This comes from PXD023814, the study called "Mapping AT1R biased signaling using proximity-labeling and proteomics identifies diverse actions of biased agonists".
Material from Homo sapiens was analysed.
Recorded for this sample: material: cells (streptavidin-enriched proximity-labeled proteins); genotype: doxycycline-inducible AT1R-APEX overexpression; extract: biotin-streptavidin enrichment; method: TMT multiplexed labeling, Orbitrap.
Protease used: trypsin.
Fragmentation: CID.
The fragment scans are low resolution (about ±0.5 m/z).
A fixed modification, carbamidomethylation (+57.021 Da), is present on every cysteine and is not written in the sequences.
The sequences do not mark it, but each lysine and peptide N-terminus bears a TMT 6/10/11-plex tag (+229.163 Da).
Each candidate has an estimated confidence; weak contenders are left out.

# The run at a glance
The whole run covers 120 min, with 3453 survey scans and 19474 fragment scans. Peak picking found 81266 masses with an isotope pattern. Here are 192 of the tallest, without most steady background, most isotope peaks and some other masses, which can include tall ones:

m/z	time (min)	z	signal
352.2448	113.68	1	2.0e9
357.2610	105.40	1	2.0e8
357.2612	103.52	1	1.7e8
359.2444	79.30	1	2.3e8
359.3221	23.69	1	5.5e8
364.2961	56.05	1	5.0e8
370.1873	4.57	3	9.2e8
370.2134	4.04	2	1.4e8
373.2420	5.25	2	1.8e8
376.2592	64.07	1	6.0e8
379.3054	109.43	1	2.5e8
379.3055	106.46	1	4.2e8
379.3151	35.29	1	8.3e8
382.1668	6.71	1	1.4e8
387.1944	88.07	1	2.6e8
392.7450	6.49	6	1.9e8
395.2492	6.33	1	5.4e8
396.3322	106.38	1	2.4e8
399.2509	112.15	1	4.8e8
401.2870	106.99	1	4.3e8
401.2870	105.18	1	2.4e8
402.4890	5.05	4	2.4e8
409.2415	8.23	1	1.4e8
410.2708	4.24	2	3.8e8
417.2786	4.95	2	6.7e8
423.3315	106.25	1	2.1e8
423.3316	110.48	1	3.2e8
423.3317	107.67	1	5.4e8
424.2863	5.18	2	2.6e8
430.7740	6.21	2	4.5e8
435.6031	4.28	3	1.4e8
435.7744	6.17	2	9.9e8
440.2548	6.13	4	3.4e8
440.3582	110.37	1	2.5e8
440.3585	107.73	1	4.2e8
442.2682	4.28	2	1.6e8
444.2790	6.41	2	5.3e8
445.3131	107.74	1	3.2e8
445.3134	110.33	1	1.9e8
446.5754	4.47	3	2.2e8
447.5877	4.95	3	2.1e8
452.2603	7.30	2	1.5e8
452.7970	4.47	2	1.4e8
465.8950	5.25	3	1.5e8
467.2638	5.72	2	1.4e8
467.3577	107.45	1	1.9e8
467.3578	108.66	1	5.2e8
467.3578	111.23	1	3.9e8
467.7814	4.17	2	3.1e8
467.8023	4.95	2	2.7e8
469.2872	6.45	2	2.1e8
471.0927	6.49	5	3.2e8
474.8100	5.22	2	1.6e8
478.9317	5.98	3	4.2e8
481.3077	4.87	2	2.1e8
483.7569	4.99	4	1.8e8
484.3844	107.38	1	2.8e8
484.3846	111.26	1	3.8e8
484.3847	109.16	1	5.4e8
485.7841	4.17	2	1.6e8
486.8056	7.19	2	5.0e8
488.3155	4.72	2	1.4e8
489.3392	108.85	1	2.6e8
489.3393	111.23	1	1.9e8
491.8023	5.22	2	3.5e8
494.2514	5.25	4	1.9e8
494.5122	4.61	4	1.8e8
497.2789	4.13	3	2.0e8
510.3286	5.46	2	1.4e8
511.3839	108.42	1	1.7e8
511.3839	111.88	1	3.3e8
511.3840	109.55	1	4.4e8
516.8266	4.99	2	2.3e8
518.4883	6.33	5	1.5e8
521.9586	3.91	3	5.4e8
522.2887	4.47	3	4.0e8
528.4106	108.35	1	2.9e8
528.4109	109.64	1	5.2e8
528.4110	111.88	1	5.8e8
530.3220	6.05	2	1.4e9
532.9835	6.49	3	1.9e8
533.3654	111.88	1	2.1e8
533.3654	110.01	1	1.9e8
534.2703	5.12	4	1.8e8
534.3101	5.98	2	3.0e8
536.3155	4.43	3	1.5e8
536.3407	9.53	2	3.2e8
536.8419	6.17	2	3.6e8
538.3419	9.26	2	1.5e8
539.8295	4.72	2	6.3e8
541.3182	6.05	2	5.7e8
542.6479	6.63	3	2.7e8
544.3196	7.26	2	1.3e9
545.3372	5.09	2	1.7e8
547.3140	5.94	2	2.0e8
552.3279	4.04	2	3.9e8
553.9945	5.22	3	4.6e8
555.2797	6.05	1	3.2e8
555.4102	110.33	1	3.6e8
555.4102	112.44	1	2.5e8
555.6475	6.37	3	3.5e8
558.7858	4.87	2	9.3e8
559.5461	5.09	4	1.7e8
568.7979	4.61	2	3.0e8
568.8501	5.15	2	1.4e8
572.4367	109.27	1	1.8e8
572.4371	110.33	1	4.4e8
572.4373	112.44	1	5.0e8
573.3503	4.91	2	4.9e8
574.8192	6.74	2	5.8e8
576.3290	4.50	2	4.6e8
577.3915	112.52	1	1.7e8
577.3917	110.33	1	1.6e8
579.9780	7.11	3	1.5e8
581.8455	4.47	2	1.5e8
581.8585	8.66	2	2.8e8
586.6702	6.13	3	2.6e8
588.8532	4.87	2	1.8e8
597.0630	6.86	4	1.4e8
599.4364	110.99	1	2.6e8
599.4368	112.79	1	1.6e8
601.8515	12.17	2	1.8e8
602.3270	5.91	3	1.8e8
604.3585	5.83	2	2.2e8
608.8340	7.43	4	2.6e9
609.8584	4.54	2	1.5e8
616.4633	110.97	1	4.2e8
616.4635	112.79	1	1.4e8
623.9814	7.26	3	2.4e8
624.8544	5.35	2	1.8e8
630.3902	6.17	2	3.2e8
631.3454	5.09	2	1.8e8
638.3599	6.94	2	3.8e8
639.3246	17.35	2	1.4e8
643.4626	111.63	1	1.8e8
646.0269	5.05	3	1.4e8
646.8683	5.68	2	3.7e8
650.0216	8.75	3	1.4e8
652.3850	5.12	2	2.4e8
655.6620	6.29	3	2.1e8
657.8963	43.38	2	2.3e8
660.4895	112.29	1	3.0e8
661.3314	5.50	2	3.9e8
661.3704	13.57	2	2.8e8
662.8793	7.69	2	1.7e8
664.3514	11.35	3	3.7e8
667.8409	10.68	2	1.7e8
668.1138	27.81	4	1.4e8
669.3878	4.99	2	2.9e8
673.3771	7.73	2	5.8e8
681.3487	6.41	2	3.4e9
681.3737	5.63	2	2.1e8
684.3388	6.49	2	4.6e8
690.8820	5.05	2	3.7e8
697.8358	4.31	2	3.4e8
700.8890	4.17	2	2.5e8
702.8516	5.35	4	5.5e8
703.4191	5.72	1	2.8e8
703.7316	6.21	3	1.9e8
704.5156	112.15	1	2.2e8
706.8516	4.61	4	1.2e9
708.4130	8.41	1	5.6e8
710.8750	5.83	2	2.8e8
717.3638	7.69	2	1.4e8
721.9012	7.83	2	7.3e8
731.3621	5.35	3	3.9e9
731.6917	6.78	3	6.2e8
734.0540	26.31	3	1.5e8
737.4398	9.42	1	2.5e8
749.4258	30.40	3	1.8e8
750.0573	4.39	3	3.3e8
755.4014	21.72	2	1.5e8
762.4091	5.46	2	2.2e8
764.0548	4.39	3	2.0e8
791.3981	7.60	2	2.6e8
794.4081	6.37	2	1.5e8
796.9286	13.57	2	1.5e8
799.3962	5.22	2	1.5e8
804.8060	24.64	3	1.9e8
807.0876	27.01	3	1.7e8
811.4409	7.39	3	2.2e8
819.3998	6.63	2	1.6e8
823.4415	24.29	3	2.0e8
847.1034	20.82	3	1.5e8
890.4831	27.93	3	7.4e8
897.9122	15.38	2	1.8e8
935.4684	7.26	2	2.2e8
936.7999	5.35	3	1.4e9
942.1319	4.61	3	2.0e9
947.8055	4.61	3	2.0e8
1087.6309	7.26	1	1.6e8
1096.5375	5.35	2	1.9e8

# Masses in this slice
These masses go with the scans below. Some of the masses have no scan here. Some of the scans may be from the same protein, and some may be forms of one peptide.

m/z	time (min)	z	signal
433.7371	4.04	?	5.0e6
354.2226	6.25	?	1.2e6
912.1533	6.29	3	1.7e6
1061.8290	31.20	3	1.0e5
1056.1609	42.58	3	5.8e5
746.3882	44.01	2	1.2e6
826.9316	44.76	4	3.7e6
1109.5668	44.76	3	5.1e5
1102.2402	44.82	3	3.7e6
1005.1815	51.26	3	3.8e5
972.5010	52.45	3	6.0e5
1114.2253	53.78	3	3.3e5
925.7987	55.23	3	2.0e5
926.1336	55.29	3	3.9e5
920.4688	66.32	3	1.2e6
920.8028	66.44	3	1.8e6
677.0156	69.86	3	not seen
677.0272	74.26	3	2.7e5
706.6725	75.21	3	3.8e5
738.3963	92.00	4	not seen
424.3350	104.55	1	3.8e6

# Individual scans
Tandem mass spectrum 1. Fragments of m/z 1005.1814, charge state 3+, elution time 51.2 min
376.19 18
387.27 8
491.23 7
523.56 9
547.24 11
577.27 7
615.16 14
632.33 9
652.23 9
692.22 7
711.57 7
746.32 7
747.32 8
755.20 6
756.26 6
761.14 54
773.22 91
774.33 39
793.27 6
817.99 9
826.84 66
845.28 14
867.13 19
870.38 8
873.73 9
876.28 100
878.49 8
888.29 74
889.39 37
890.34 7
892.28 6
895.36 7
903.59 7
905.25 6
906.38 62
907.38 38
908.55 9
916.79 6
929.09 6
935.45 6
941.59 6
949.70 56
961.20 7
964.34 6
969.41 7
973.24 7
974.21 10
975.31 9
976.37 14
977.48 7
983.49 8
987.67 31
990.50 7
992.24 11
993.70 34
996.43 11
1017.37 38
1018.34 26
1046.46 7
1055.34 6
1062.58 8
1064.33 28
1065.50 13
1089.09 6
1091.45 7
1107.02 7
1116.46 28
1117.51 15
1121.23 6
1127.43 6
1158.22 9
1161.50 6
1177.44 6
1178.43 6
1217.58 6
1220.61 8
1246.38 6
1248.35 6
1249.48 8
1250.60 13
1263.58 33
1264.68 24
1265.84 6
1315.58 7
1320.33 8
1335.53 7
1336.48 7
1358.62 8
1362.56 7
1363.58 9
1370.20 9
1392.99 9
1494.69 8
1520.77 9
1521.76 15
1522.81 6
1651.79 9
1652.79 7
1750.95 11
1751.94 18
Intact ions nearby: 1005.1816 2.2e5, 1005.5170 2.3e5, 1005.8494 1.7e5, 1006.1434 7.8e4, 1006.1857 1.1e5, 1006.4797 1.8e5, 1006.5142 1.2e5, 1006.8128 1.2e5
Ions assigned: y1 376.19; y5^2 387.27; y3 547.24; b3 577.27; y9^2 632.33; b4 692.22; y11^2 747.32; y5-NH3 756.26; b13^2 761.14; y5 773.22; y5 iso1 774.33; b5 793.27; b14^2 826.84; y13-H2O^2 845.28; y6-H2O 870.38; b15^2 876.28; a6 878.49; y6 888.29; y6 iso1 889.39; b6 906.38; b6 iso1 907.38; b16^2 949.70; y7 1017.37; y7 iso1 1018.34; b8-H2O 1046.46; b8 1064.33; b8 iso1 1065.50; y8 1116.46; y8 iso1 1117.51; y20^2 1161.50; b10 1249.48; y9 1263.58; y9 iso1 1264.68; y10 1362.56; b13 1520.77; b14 1651.79; b14 iso1 1652.79; b15 1750.95
Suggested sequence: FTVDTISAGQGDVMVFVEDPEGNK
Estimated confidence: 99%
From: Filamin-B (FLNB, O75369)

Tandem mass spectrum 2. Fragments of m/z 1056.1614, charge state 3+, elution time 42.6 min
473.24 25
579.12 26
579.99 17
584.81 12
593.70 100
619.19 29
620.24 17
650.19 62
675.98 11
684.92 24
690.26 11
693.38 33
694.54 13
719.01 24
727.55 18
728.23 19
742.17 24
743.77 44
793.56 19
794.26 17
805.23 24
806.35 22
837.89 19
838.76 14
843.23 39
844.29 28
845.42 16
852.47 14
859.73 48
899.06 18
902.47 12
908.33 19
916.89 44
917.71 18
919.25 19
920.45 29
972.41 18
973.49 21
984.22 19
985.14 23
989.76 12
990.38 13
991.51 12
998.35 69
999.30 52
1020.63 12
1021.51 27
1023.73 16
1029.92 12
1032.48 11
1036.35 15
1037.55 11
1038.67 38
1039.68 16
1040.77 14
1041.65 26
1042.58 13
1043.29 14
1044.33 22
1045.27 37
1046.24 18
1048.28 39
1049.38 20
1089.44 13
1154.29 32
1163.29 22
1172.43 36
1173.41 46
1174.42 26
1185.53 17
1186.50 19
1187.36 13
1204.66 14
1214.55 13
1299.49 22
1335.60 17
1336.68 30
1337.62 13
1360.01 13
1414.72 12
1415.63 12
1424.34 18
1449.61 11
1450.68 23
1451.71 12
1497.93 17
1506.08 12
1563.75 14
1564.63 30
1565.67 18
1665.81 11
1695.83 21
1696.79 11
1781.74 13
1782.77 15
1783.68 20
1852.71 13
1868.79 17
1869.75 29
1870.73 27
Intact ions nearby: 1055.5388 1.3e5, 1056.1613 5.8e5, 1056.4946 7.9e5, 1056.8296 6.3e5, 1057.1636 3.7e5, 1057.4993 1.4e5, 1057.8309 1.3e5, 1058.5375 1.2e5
Ions assigned: y4 579.12; b8^2 593.70; b3 619.19; b9^2 650.19; b10^2 693.38; y5 742.17; b5 805.23; y6 843.23; b13^2 859.73; b14^2 916.89; b6 919.25; y7 972.41; b15^2 998.35; b16-H2O^2 1045.27; b7 1048.28; b7 iso1 1049.38; y9 1172.43; b8 1185.53; y10 1335.60; y11 1449.61; y14 1781.74; y14 iso1 1782.77; y15 1868.79
Suggested sequence: LFEGENEHLSSMNNYLSETYQEFR
Estimated confidence: 99%
From: Ras GTPase-activating-like protein IQGAP2 (IQGAP2, Q13576)

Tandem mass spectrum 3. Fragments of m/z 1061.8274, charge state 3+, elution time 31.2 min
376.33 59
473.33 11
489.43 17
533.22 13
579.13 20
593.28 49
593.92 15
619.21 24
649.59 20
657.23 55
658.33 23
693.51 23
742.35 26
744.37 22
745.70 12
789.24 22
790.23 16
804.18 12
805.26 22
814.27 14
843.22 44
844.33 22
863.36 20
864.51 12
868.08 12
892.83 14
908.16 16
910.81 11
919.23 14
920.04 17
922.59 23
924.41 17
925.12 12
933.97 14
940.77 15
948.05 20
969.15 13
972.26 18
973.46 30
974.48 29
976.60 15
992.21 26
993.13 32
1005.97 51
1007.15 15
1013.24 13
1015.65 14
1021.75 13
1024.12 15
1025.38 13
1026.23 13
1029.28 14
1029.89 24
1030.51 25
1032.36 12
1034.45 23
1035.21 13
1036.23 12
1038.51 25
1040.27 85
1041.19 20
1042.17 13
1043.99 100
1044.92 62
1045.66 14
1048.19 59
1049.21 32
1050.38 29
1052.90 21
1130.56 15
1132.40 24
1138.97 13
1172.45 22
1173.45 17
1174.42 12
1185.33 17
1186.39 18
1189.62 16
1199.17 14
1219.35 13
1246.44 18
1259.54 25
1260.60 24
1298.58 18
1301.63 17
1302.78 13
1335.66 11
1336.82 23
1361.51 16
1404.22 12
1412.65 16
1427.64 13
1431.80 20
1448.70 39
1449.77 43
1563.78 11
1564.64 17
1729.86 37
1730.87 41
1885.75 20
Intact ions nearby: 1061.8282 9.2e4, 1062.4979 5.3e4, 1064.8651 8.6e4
Ions assigned: y4 579.13; b8^2 593.28; b3 619.21; b10^2 693.51; y5 742.35; b5 805.26; y6 843.22; y6 iso1 844.33; b6 919.23; b14^2 924.41; y7 972.26; b15^2 1005.97; b7-H2O 1030.51; b7 1048.19; b7 iso1 1049.21; y18^2 1132.40; y9 1172.45; y9 iso1 1173.45; b8 1185.33; y19^2 1189.62; b9 1298.58; y10 1335.66; y11 1449.77; y12 1563.78
Suggested sequence: LFEGENEHLSSM[Oxidation]NNYLSETYQEFR at M+1
Estimated confidence: 99%
From: Ras GTPase-activating-like protein IQGAP2 (IQGAP2, Q13576)

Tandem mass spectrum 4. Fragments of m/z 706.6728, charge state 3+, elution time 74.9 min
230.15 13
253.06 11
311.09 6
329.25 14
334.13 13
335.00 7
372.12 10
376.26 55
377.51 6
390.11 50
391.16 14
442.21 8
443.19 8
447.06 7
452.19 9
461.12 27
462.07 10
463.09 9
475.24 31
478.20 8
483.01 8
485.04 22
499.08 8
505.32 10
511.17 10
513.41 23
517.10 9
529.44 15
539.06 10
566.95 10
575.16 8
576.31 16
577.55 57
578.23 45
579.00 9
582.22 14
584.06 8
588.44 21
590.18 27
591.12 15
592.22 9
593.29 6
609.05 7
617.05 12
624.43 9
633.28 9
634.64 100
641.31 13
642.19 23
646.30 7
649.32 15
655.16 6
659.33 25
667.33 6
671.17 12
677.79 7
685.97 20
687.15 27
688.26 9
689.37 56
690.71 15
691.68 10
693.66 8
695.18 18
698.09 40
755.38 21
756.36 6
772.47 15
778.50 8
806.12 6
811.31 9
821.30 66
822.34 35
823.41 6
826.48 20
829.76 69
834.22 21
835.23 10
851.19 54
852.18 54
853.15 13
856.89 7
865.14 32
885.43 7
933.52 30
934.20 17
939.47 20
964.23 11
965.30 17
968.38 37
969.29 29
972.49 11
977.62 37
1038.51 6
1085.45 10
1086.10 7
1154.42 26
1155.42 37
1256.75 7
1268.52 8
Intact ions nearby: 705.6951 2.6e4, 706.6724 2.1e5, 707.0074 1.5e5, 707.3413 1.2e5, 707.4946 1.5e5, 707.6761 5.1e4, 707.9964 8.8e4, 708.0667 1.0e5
Ions assigned: y2 253.06; y3 390.11; y3 iso1 391.16; y4 461.12; y4 iso1 462.07; b3-H2O 575.16; b8^2 577.55; y5 590.18; b9^2 634.64; y11^2 649.32; y6-NH3 687.15; y6-NH3 iso1 688.26; b5 821.30; b5 iso1 822.34; b12^2 829.76; y7-NH3 834.22; y7-NH3 iso1 835.23; y7 851.19; b13^2 865.14; b14^2 933.52; b6 968.38; b6 iso1 969.29; b8 1154.42
Suggested sequence: YAEDIFGELFNEAHSF
Estimated confidence: 99%
From: Actin-binding protein WASF1 (WASF1, Q92558)

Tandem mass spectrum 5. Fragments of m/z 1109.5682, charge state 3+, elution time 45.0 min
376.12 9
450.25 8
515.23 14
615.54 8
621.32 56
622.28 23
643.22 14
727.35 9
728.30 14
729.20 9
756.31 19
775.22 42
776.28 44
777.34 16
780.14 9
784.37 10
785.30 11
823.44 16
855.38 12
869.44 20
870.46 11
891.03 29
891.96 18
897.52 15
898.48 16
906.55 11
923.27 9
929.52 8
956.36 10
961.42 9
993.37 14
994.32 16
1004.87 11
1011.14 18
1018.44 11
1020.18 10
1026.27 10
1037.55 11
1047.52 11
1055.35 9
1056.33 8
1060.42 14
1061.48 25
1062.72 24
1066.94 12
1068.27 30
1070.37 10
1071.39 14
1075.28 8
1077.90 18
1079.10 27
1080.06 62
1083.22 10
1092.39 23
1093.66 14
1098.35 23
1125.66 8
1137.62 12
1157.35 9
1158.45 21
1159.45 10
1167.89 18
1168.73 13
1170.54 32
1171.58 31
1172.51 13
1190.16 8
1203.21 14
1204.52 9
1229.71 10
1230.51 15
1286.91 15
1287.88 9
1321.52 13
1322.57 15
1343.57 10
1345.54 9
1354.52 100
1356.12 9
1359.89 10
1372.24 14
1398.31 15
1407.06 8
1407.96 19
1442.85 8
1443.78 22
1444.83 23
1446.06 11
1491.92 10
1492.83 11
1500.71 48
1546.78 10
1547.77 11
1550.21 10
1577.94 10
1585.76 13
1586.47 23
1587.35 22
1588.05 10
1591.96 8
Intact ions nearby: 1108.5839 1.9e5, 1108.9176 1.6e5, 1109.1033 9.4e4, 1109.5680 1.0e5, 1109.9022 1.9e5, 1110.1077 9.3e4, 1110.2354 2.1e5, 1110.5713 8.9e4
Ions assigned: y1 376.12; b3 515.23; y4 621.32; y4 iso1 622.28; b5 643.22; b6 756.31; y6 823.44; y16^2 855.38; b7 869.44; b7 iso1 870.46; y17^2 891.03; b8 956.36; y8 993.37; b9-H2O 1037.55; y20^2 1079.10; b10 1170.54; b23^2 1203.21; y23^2 1229.71; b13 1546.78; b13 iso1 1547.77
Suggested sequence: VGEAGLLSVDCSEAGPGALGLEAVSDSGTK, carrying a sodium ion in place of a proton (+21.982 Da) at an undetermined site
Estimated confidence: 40%
Next best: other (prob. 60%)
From: Filamin-B (FLNB, O75369), if the peptide is right

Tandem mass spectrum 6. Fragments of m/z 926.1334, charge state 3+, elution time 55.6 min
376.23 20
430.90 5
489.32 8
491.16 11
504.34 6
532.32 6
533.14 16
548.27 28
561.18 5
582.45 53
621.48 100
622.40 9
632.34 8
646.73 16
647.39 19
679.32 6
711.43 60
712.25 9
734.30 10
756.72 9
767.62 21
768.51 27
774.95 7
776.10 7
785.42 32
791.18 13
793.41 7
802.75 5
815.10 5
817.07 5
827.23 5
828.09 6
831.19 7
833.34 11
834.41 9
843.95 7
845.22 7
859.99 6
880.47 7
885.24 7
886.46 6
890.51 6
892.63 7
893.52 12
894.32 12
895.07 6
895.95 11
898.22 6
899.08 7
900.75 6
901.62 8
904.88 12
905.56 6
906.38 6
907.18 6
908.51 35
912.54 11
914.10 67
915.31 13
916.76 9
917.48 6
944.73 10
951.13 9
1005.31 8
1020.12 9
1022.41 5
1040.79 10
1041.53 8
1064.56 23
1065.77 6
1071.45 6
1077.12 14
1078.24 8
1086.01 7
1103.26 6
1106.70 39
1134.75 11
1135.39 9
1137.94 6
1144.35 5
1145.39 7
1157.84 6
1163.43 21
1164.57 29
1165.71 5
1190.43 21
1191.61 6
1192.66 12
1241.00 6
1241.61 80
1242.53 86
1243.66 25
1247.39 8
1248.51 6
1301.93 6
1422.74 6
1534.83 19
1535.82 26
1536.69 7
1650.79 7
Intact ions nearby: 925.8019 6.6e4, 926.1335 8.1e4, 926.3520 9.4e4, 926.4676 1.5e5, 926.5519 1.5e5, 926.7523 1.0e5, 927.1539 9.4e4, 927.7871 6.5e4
Ions assigned: b7^2 582.45; y11^2 621.48; b9^2 711.43; b4 791.18; b6 1064.56; y19^2 1106.70; b7 1163.43; y11 1241.61; b10 1534.83
Suggested sequence: WM[Oxidation]EVCLVEELPPTTELEEGLR at M+1
Estimated confidence: 85%
Next best: other (prob. 15%)
From: Ras GTPase-activating-like protein IQGAP2 (IQGAP2, Q13576)

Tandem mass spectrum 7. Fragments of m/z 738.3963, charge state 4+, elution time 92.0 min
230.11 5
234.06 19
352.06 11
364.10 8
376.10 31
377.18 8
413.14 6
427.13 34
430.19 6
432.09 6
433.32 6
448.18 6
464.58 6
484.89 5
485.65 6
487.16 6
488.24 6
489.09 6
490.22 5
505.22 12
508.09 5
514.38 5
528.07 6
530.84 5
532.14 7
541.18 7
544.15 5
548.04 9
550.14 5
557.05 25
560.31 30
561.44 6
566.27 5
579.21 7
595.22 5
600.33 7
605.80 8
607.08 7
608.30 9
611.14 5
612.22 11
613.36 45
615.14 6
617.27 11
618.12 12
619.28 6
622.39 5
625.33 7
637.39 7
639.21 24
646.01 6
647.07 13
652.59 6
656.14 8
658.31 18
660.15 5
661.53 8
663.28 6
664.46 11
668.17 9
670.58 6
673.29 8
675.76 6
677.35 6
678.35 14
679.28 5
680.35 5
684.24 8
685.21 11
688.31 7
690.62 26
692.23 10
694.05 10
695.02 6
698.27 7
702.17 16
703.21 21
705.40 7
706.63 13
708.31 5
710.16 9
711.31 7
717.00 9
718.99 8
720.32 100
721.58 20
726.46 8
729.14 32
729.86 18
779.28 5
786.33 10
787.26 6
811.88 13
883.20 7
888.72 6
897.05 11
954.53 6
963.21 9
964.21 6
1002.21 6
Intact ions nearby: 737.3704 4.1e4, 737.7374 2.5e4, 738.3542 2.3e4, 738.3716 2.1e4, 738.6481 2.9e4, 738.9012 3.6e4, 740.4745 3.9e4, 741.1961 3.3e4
Ions assigned: y1 376.10; y1 iso1 377.18; y3 560.31; y3 iso1 561.44; y4 617.27; y14^2 786.33; b14^2 811.88; b16^2 897.05
Suggested sequence: TATFTIVTEDAGEGGLDLAIEGPSK
Estimated confidence: 90%
From: Filamin-B (FLNB, O75369)

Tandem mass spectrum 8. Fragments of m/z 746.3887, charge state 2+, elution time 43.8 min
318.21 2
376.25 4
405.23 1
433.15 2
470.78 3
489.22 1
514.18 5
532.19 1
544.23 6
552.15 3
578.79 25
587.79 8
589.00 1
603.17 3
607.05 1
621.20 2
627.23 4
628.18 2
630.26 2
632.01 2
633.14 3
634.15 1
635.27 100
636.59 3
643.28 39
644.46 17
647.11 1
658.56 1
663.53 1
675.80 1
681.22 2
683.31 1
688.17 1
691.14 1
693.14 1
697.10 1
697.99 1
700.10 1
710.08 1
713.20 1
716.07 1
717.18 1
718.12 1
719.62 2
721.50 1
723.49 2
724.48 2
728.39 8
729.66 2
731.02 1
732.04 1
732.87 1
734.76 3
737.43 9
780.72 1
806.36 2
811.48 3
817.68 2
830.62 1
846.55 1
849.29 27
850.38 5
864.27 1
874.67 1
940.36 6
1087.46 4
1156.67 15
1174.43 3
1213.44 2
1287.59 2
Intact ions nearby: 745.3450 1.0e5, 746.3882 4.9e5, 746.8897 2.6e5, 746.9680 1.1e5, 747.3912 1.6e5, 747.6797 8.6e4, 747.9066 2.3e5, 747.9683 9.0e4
Ions assigned: b4 544.23; y4 552.15; b5 643.28; b5 iso1 644.46; precursor-H2O^2 737.43; b7 811.48; y7 849.29; y7 iso1 850.38; b8 940.36; b9 1087.46; b10-H2O 1156.67; b10 1174.43
Suggested sequence: GEAGVPAEFSIW
Estimated confidence: 99%
From: Filamin-B (FLNB, O75369)

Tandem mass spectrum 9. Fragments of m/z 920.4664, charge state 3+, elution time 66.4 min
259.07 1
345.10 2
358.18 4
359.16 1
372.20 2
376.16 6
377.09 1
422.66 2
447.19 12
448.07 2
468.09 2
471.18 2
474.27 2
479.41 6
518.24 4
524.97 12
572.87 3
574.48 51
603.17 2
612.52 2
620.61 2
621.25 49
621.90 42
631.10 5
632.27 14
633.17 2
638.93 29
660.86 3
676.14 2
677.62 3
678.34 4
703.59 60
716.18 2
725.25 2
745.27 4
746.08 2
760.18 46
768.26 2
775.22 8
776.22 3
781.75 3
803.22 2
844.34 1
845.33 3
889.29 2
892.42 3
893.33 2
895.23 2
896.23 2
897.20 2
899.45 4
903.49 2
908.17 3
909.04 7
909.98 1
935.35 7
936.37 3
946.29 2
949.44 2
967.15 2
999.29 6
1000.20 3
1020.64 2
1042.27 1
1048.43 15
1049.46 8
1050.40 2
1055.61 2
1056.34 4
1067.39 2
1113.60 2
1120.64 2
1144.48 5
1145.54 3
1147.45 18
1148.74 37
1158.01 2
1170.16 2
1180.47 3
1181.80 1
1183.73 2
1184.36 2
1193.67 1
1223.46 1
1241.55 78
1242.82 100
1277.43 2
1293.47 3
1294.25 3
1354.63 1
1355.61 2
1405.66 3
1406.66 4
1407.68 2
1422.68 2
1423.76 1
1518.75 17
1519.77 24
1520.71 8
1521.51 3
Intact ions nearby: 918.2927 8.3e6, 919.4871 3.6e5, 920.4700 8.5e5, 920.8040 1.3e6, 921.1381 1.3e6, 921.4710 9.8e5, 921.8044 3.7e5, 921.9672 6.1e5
Ions assigned: y4 474.27; b6^2 524.97; y10^2 572.87; b7^2 574.48; y11^2 621.25; b8^2 638.93; b3 676.14; b10^2 760.18; b4 775.22; b4 iso1 776.22; y7 845.33; b5 935.35; b5 iso1 936.37; b6 1048.43; b6 iso1 1049.46; y10 1144.48; y10 iso1 1145.54; b7 1147.45; y11 1241.55; y12 1354.63; b9 1405.66; b10 1518.75
Suggested sequence: WMEVCLVEELPPTTELEEGLR
Estimated confidence: 99%
From: Ras GTPase-activating-like protein IQGAP2 (IQGAP2, Q13576)

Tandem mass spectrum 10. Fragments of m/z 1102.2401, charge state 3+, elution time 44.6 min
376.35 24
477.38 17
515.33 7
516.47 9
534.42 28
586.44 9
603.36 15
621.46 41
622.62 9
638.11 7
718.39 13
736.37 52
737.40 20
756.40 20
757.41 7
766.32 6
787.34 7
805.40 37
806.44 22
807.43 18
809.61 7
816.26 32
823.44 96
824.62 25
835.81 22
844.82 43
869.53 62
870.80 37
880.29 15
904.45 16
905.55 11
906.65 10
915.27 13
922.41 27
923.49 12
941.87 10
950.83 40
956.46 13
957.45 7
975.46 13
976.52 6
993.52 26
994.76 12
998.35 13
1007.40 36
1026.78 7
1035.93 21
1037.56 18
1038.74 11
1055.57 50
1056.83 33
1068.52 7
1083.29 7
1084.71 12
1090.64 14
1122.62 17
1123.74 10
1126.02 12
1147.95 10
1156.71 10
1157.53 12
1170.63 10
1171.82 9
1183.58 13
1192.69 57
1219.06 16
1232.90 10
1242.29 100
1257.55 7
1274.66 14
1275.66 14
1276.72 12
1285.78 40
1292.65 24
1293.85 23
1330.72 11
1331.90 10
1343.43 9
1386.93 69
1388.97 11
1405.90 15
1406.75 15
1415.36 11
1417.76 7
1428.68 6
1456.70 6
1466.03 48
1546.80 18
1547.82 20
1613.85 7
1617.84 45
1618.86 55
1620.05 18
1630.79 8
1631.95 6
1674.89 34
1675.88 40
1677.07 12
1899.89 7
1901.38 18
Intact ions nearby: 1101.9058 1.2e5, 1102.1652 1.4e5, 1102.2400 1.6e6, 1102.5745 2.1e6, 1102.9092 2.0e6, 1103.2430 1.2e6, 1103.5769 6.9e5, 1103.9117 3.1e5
Ions assigned: y1 376.35; y2 477.38; b3 515.33; y3 534.42; b4 586.44; y4-H2O 603.36; y4 621.46; y4 iso1 622.62; y5-H2O 718.39; y5 736.37; y5 iso1 737.40; b6 756.40; b6 iso1 757.41; b14^2 809.61; y15^2 816.26; y6 823.44; y6 iso1 824.62; y16^2 844.82; b7 869.53; y17^2 880.29; y7-H2O 904.45; y7-H2O iso1 905.55; b17^2 915.27; y7 922.41; y7 iso1 923.49; b18^2 950.83; b8 956.46; b8 iso1 957.45; y8-H2O 975.46; y8 993.52; b19^2 1007.40; b20-H2O^2 1026.78; b20^2 1035.93; b9-H2O 1037.56; b9-H2O iso1 1038.74; b9 1055.57; y20^2 1068.52; b21-H2O^2 1083.29; y9 1122.62; y9 iso1 1123.74; y21^2 1126.02; b22^2 1156.71; b10 1170.63; b10 iso1 1171.82; y23^2 1219.06; b24-H2O^2 1232.90; y11-H2O 1274.66; y11 1292.65; b11 1330.72; y12 or b28-H2O^2 1405.90; b12 1417.76; b13 1546.80; b13 iso1 1547.82; y15-NH3 1613.85; b14 1617.84; b14 iso1 1618.86; y15 1630.79; y15 iso1 1631.95; b15 1674.89; b15 iso1 1675.88; b18 1899.89
Suggested sequence: VGEAGLLSVDCSEAGPGALGLEAVSDSGTK
Estimated confidence: 99%
From: Filamin-B (FLNB, O75369)

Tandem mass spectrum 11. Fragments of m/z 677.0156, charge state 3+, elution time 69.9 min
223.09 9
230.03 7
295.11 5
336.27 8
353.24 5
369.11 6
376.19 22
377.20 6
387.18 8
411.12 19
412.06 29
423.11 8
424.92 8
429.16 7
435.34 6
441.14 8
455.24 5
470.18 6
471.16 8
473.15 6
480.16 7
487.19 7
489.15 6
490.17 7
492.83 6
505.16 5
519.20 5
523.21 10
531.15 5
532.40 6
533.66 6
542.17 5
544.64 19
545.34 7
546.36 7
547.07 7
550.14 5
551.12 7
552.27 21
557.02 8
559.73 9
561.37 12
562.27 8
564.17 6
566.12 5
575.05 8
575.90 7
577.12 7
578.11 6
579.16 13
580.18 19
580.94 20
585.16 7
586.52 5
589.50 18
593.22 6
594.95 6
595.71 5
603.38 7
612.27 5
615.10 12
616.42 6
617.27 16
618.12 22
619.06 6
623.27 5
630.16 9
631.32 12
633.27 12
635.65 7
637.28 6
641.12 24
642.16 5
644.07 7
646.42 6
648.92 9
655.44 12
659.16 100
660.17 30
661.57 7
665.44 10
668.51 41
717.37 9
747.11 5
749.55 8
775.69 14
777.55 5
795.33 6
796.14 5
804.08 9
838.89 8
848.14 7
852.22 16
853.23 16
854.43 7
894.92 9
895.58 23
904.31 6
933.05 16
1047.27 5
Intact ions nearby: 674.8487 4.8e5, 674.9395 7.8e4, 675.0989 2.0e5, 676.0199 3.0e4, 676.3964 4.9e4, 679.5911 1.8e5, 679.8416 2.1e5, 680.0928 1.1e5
Ions assigned: y2 223.09; y3 336.27; y4 423.11; y5 480.16; y6-H2O 561.37; y6 579.16; b9^2 589.50; b10^2 618.12; b5 749.55; b13^2 775.69; b14^2 804.08; y9 852.22; b16-H2O^2 894.92
Suggested sequence: SADFVVESIGSEVGSLGF
Estimated confidence: 90%
From: Filamin-B (FLNB, O75369)

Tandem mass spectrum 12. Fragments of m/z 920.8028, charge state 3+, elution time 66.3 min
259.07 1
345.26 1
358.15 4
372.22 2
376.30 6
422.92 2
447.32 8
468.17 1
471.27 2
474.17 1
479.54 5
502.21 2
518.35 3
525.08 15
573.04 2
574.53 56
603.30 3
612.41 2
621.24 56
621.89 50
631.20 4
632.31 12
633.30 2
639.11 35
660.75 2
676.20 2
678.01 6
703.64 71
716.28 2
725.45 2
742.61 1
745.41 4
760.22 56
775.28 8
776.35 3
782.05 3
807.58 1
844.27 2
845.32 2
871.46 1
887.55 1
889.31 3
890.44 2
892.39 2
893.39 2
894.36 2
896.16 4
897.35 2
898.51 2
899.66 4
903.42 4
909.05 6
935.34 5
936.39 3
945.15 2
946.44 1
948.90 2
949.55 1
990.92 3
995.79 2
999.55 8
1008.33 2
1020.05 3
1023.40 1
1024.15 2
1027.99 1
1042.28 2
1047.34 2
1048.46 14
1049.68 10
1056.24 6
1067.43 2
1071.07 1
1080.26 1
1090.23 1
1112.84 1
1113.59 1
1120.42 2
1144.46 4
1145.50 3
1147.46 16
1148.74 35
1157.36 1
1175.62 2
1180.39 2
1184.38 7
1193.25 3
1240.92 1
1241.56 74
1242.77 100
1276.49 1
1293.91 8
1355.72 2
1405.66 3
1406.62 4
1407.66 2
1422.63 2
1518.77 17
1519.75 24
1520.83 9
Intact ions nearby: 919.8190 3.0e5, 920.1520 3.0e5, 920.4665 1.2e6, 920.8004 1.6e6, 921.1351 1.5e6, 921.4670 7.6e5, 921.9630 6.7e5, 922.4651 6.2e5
Ions assigned: b6^2 525.08; b7^2 574.53; y5 603.30; y11^2 621.24; y12^2 678.01; y6 716.28; b10^2 760.22; b4 775.28; b4 iso1 776.35; y7 845.32; b13-H2O^2 898.51; b5 935.34; b5 iso1 936.39; b14-H2O^2 948.90; y9 1047.34; b6 1048.46; y10 1144.46; y10 iso1 1145.50; b7 1147.46; y11 1241.56; b9 1405.66; b10 1518.77
Suggested sequence: WMEVCLVEELPPTTELEEGLR at M+1
Estimated confidence: 99%
From: Ras GTPase-activating-like protein IQGAP2 (IQGAP2, Q13576)

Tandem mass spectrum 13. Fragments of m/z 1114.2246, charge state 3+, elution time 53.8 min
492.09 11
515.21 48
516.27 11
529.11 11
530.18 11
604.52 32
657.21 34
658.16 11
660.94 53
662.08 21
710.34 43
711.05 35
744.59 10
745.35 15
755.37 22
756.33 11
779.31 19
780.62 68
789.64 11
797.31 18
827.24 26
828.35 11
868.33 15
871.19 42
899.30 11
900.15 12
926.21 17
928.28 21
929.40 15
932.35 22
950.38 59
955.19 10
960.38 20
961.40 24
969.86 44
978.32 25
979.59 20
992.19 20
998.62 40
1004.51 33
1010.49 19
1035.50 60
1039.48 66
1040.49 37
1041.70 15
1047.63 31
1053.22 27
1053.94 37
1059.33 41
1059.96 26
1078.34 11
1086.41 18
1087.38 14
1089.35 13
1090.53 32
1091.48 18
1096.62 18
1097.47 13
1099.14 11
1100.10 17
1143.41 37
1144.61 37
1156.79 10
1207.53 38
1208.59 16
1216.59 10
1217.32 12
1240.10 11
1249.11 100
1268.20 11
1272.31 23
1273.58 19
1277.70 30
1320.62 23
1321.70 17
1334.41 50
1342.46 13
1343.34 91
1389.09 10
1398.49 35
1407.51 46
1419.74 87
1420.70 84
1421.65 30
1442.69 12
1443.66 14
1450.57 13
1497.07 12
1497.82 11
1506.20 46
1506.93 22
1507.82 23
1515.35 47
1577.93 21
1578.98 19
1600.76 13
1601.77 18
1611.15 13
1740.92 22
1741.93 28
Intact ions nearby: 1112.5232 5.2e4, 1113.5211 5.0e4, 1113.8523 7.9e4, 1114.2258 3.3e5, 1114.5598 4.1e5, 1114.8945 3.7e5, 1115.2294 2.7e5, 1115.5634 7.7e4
Ions assigned: b3 515.21; b3 iso1 516.27; y4 529.11; y5 657.21; y5 iso1 658.16; b6-H2O 779.31; b6 797.31; y7 827.24; y7 iso1 828.35; b7 868.33; b16^2 871.19; b17^2 899.30; y8 928.28; y8 iso1 929.40; b18^2 950.38; b20^2 1035.50; b9 1039.48; b9 iso1 1040.49; y10 1086.41; y10 iso1 1087.38; b21-H2O^2 1090.53; y11 1143.41; b23^2 1156.79; b11 1207.53; b11 iso1 1208.59; b12 1320.62; b12 iso1 1321.70; b13 1419.74; b13 iso1 1420.70; y14 1442.69; y16 1600.76; b16 1740.92; b16 iso1 1741.93
Suggested sequence: VGEPGQAGNPALVSAYGTGLEGGTTGIQSEFF
Estimated confidence: 99%
From: Filamin-B (FLNB, O75369)

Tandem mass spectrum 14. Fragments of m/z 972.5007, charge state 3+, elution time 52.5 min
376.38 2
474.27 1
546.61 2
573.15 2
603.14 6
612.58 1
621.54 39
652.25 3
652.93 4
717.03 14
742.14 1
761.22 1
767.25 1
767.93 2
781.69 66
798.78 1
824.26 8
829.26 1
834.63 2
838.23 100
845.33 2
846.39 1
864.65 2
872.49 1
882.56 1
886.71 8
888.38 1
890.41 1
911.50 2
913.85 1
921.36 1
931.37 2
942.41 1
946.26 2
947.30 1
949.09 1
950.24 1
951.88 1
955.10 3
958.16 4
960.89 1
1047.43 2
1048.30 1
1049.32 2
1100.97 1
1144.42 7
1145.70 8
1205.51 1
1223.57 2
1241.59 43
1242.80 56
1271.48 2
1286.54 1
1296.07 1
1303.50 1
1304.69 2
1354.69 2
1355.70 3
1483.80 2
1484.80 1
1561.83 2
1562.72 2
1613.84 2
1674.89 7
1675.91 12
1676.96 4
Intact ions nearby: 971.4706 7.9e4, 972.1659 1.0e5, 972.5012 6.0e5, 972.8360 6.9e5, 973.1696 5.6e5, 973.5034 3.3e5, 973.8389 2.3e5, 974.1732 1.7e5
Relative to scan 9, the neutral mass is about 156.10 Da heavier. Recurring here: scan 9's y10, y11, y11^2 and y12. Shifted by that mass, divided by the ion's charge: scan 9's b7^2 to 652.25 (b8^2 here), b8^2 to 717.03 (b9^2 here), b10 to 1674.89 (b11 here), b10^2 to 838.23 (b11^2 here).
Ions assigned: y5 603.14; y11^2 621.54; b8^2 652.25; b9^2 717.03; b10^2 781.69; b11^2 838.23; b12^2 886.71; y8 946.26; y8 iso1 947.30; y10 1144.42; y11-H2O 1223.57; y11 1241.59; y12 1354.69; b11 1674.89
Suggested sequence: RWMEVCLVEELPPTTELEEGLR
Estimated confidence: 99%
From: Ras GTPase-activating-like protein IQGAP2 (IQGAP2, Q13576)

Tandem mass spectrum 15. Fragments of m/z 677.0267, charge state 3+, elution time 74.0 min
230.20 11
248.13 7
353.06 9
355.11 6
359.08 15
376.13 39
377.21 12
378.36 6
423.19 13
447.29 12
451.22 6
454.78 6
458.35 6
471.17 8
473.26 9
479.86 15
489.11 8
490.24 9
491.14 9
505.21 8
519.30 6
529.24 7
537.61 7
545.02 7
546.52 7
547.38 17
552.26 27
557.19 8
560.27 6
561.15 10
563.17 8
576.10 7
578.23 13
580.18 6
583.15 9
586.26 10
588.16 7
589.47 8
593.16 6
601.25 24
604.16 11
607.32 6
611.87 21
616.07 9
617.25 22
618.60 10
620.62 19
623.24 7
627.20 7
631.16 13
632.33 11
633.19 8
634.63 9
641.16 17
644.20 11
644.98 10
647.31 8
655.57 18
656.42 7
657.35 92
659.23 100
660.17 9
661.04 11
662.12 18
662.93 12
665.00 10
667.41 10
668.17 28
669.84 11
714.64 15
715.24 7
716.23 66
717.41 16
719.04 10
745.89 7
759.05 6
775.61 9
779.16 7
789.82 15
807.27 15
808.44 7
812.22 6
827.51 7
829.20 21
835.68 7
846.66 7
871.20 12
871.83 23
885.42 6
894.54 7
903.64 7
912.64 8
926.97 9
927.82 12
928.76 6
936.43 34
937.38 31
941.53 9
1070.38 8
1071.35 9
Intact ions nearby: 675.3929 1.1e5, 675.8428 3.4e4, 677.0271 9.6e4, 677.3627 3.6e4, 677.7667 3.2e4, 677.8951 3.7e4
Ions assigned: b1 359.08; y3 451.22; y4-NH3 491.14; b7^2 547.38; b3 601.25; y5 607.32; b8^2 611.87; y11^2 657.35; b4 716.23; b4 iso1 717.41; b12^2 789.82; y7 807.27; y7 iso1 808.44; b13^2 871.83; b14^2 927.82; y8 936.43; y9-NH3 1070.38
Suggested sequence: EIEDIIEEVTVGYIR, carrying a sodium ion in place of a proton (+21.982 Da) at an undetermined site
Estimated confidence: 90%
From: Ras GTPase-activating-like protein IQGAP2 (IQGAP2, Q13576)

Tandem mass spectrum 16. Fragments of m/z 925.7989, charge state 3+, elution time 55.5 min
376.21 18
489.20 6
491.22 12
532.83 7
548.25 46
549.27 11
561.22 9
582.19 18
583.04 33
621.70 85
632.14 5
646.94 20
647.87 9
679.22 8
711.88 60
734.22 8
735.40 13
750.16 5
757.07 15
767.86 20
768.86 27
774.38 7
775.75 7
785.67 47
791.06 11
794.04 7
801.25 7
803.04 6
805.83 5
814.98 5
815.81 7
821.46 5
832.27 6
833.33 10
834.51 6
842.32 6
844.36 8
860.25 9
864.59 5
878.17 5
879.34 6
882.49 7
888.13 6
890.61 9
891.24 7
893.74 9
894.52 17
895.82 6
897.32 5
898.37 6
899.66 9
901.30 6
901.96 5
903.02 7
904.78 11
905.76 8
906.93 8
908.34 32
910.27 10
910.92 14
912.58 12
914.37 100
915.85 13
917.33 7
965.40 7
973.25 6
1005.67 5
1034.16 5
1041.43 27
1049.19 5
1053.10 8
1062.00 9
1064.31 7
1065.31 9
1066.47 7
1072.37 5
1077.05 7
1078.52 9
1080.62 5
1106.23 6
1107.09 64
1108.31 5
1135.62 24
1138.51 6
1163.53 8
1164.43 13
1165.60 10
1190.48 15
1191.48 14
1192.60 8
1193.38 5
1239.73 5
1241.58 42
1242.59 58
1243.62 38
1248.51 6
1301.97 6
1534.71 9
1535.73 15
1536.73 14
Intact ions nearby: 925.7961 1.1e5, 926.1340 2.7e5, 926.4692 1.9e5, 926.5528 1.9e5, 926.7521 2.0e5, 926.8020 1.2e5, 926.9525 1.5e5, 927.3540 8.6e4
Compared with scan 9, the neutral mass is about 16.00 Da heavier. The peaks in common include scan 9's y11 and y11^2. Moved by the same mass, divided by the ion's charge: that scan's b7 to 1163.53, b8^2 to 646.94, b10 to 1534.71, b10^2 to 767.86.
Ions assigned: y11^2 621.70; b8^2 646.94; b10^2 767.86; b13^2 915.85; y19^2 1107.09; a7 1135.62; b7 1163.53; y11 1241.58; b10 1534.71
Suggested sequence: WM[Oxidation]EVCLVEELPPTTELEEGLR
Estimated confidence: 90%
From: Ras GTPase-activating-like protein IQGAP2 (IQGAP2, Q13576)

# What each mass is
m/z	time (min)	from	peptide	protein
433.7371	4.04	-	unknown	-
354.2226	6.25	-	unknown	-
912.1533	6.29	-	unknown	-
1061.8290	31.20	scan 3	LFEGENEHLSSM[Oxidation]NNYLSETYQEFR at M+1	IQGAP2
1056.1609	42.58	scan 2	LFEGENEHLSSMNNYLSETYQEFR	IQGAP2
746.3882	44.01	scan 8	GEAGVPAEFSIW	FLNB
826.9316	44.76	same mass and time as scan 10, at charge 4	VGEAGLLSVDCSEAGPGALGLEAVSDSGTK	FLNB
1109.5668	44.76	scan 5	VGEAGLLSVDCSEAGPGALGLEAVSDSGTK plus a sodium ion in place of a proton (+21.982 Da), site not determined (only a guess)	FLNB, if the peptide is right
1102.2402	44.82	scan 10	VGEAGLLSVDCSEAGPGALGLEAVSDSGTK	FLNB
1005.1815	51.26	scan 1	FTVDTISAGQGDVMVFVEDPEGNK	FLNB
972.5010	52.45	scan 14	RWMEVCLVEELPPTTELEEGLR	IQGAP2
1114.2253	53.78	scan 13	VGEPGQAGNPALVSAYGTGLEGGTTGIQSEFF	FLNB
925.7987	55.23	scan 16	WM[Oxidation]EVCLVEELPPTTELEEGLR	IQGAP2
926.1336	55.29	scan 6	WM[Oxidation]EVCLVEELPPTTELEEGLR at M+1	IQGAP2
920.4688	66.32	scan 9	WMEVCLVEELPPTTELEEGLR	IQGAP2
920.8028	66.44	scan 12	WMEVCLVEELPPTTELEEGLR at M+1	IQGAP2
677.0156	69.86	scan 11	SADFVVESIGSEVGSLGF	FLNB
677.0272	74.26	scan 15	EIEDIIEEVTVGYIR with a sodium ion in place of a proton (+21.982 Da) (unlocalised)	IQGAP2
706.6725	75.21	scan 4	YAEDIFGELFNEAHSF	WASF1
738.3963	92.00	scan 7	TATFTIVTEDAGEGGLDLAIEGPSK	FLNB
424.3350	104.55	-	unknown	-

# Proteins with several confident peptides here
- Scans 1, 7, 8, 10, 11 and 13: 6 peptides of Filamin-B (FLNB, O75369). These scans cover residues 277-300, 567-584, 1148-1177, 1839-1863, 2206-2217 and 2375-2406 of its 2602 residues. Scan 5 may belong here too.
- Scans 2, 3, 6, 9, 12, 14, 15 and 16: 4 peptides of Ras GTPase-activating-like protein IQGAP2 (IQGAP2, Q13576). These scans cover residues 49-70, 639-653 and 1153-1176 of its 1575 residues.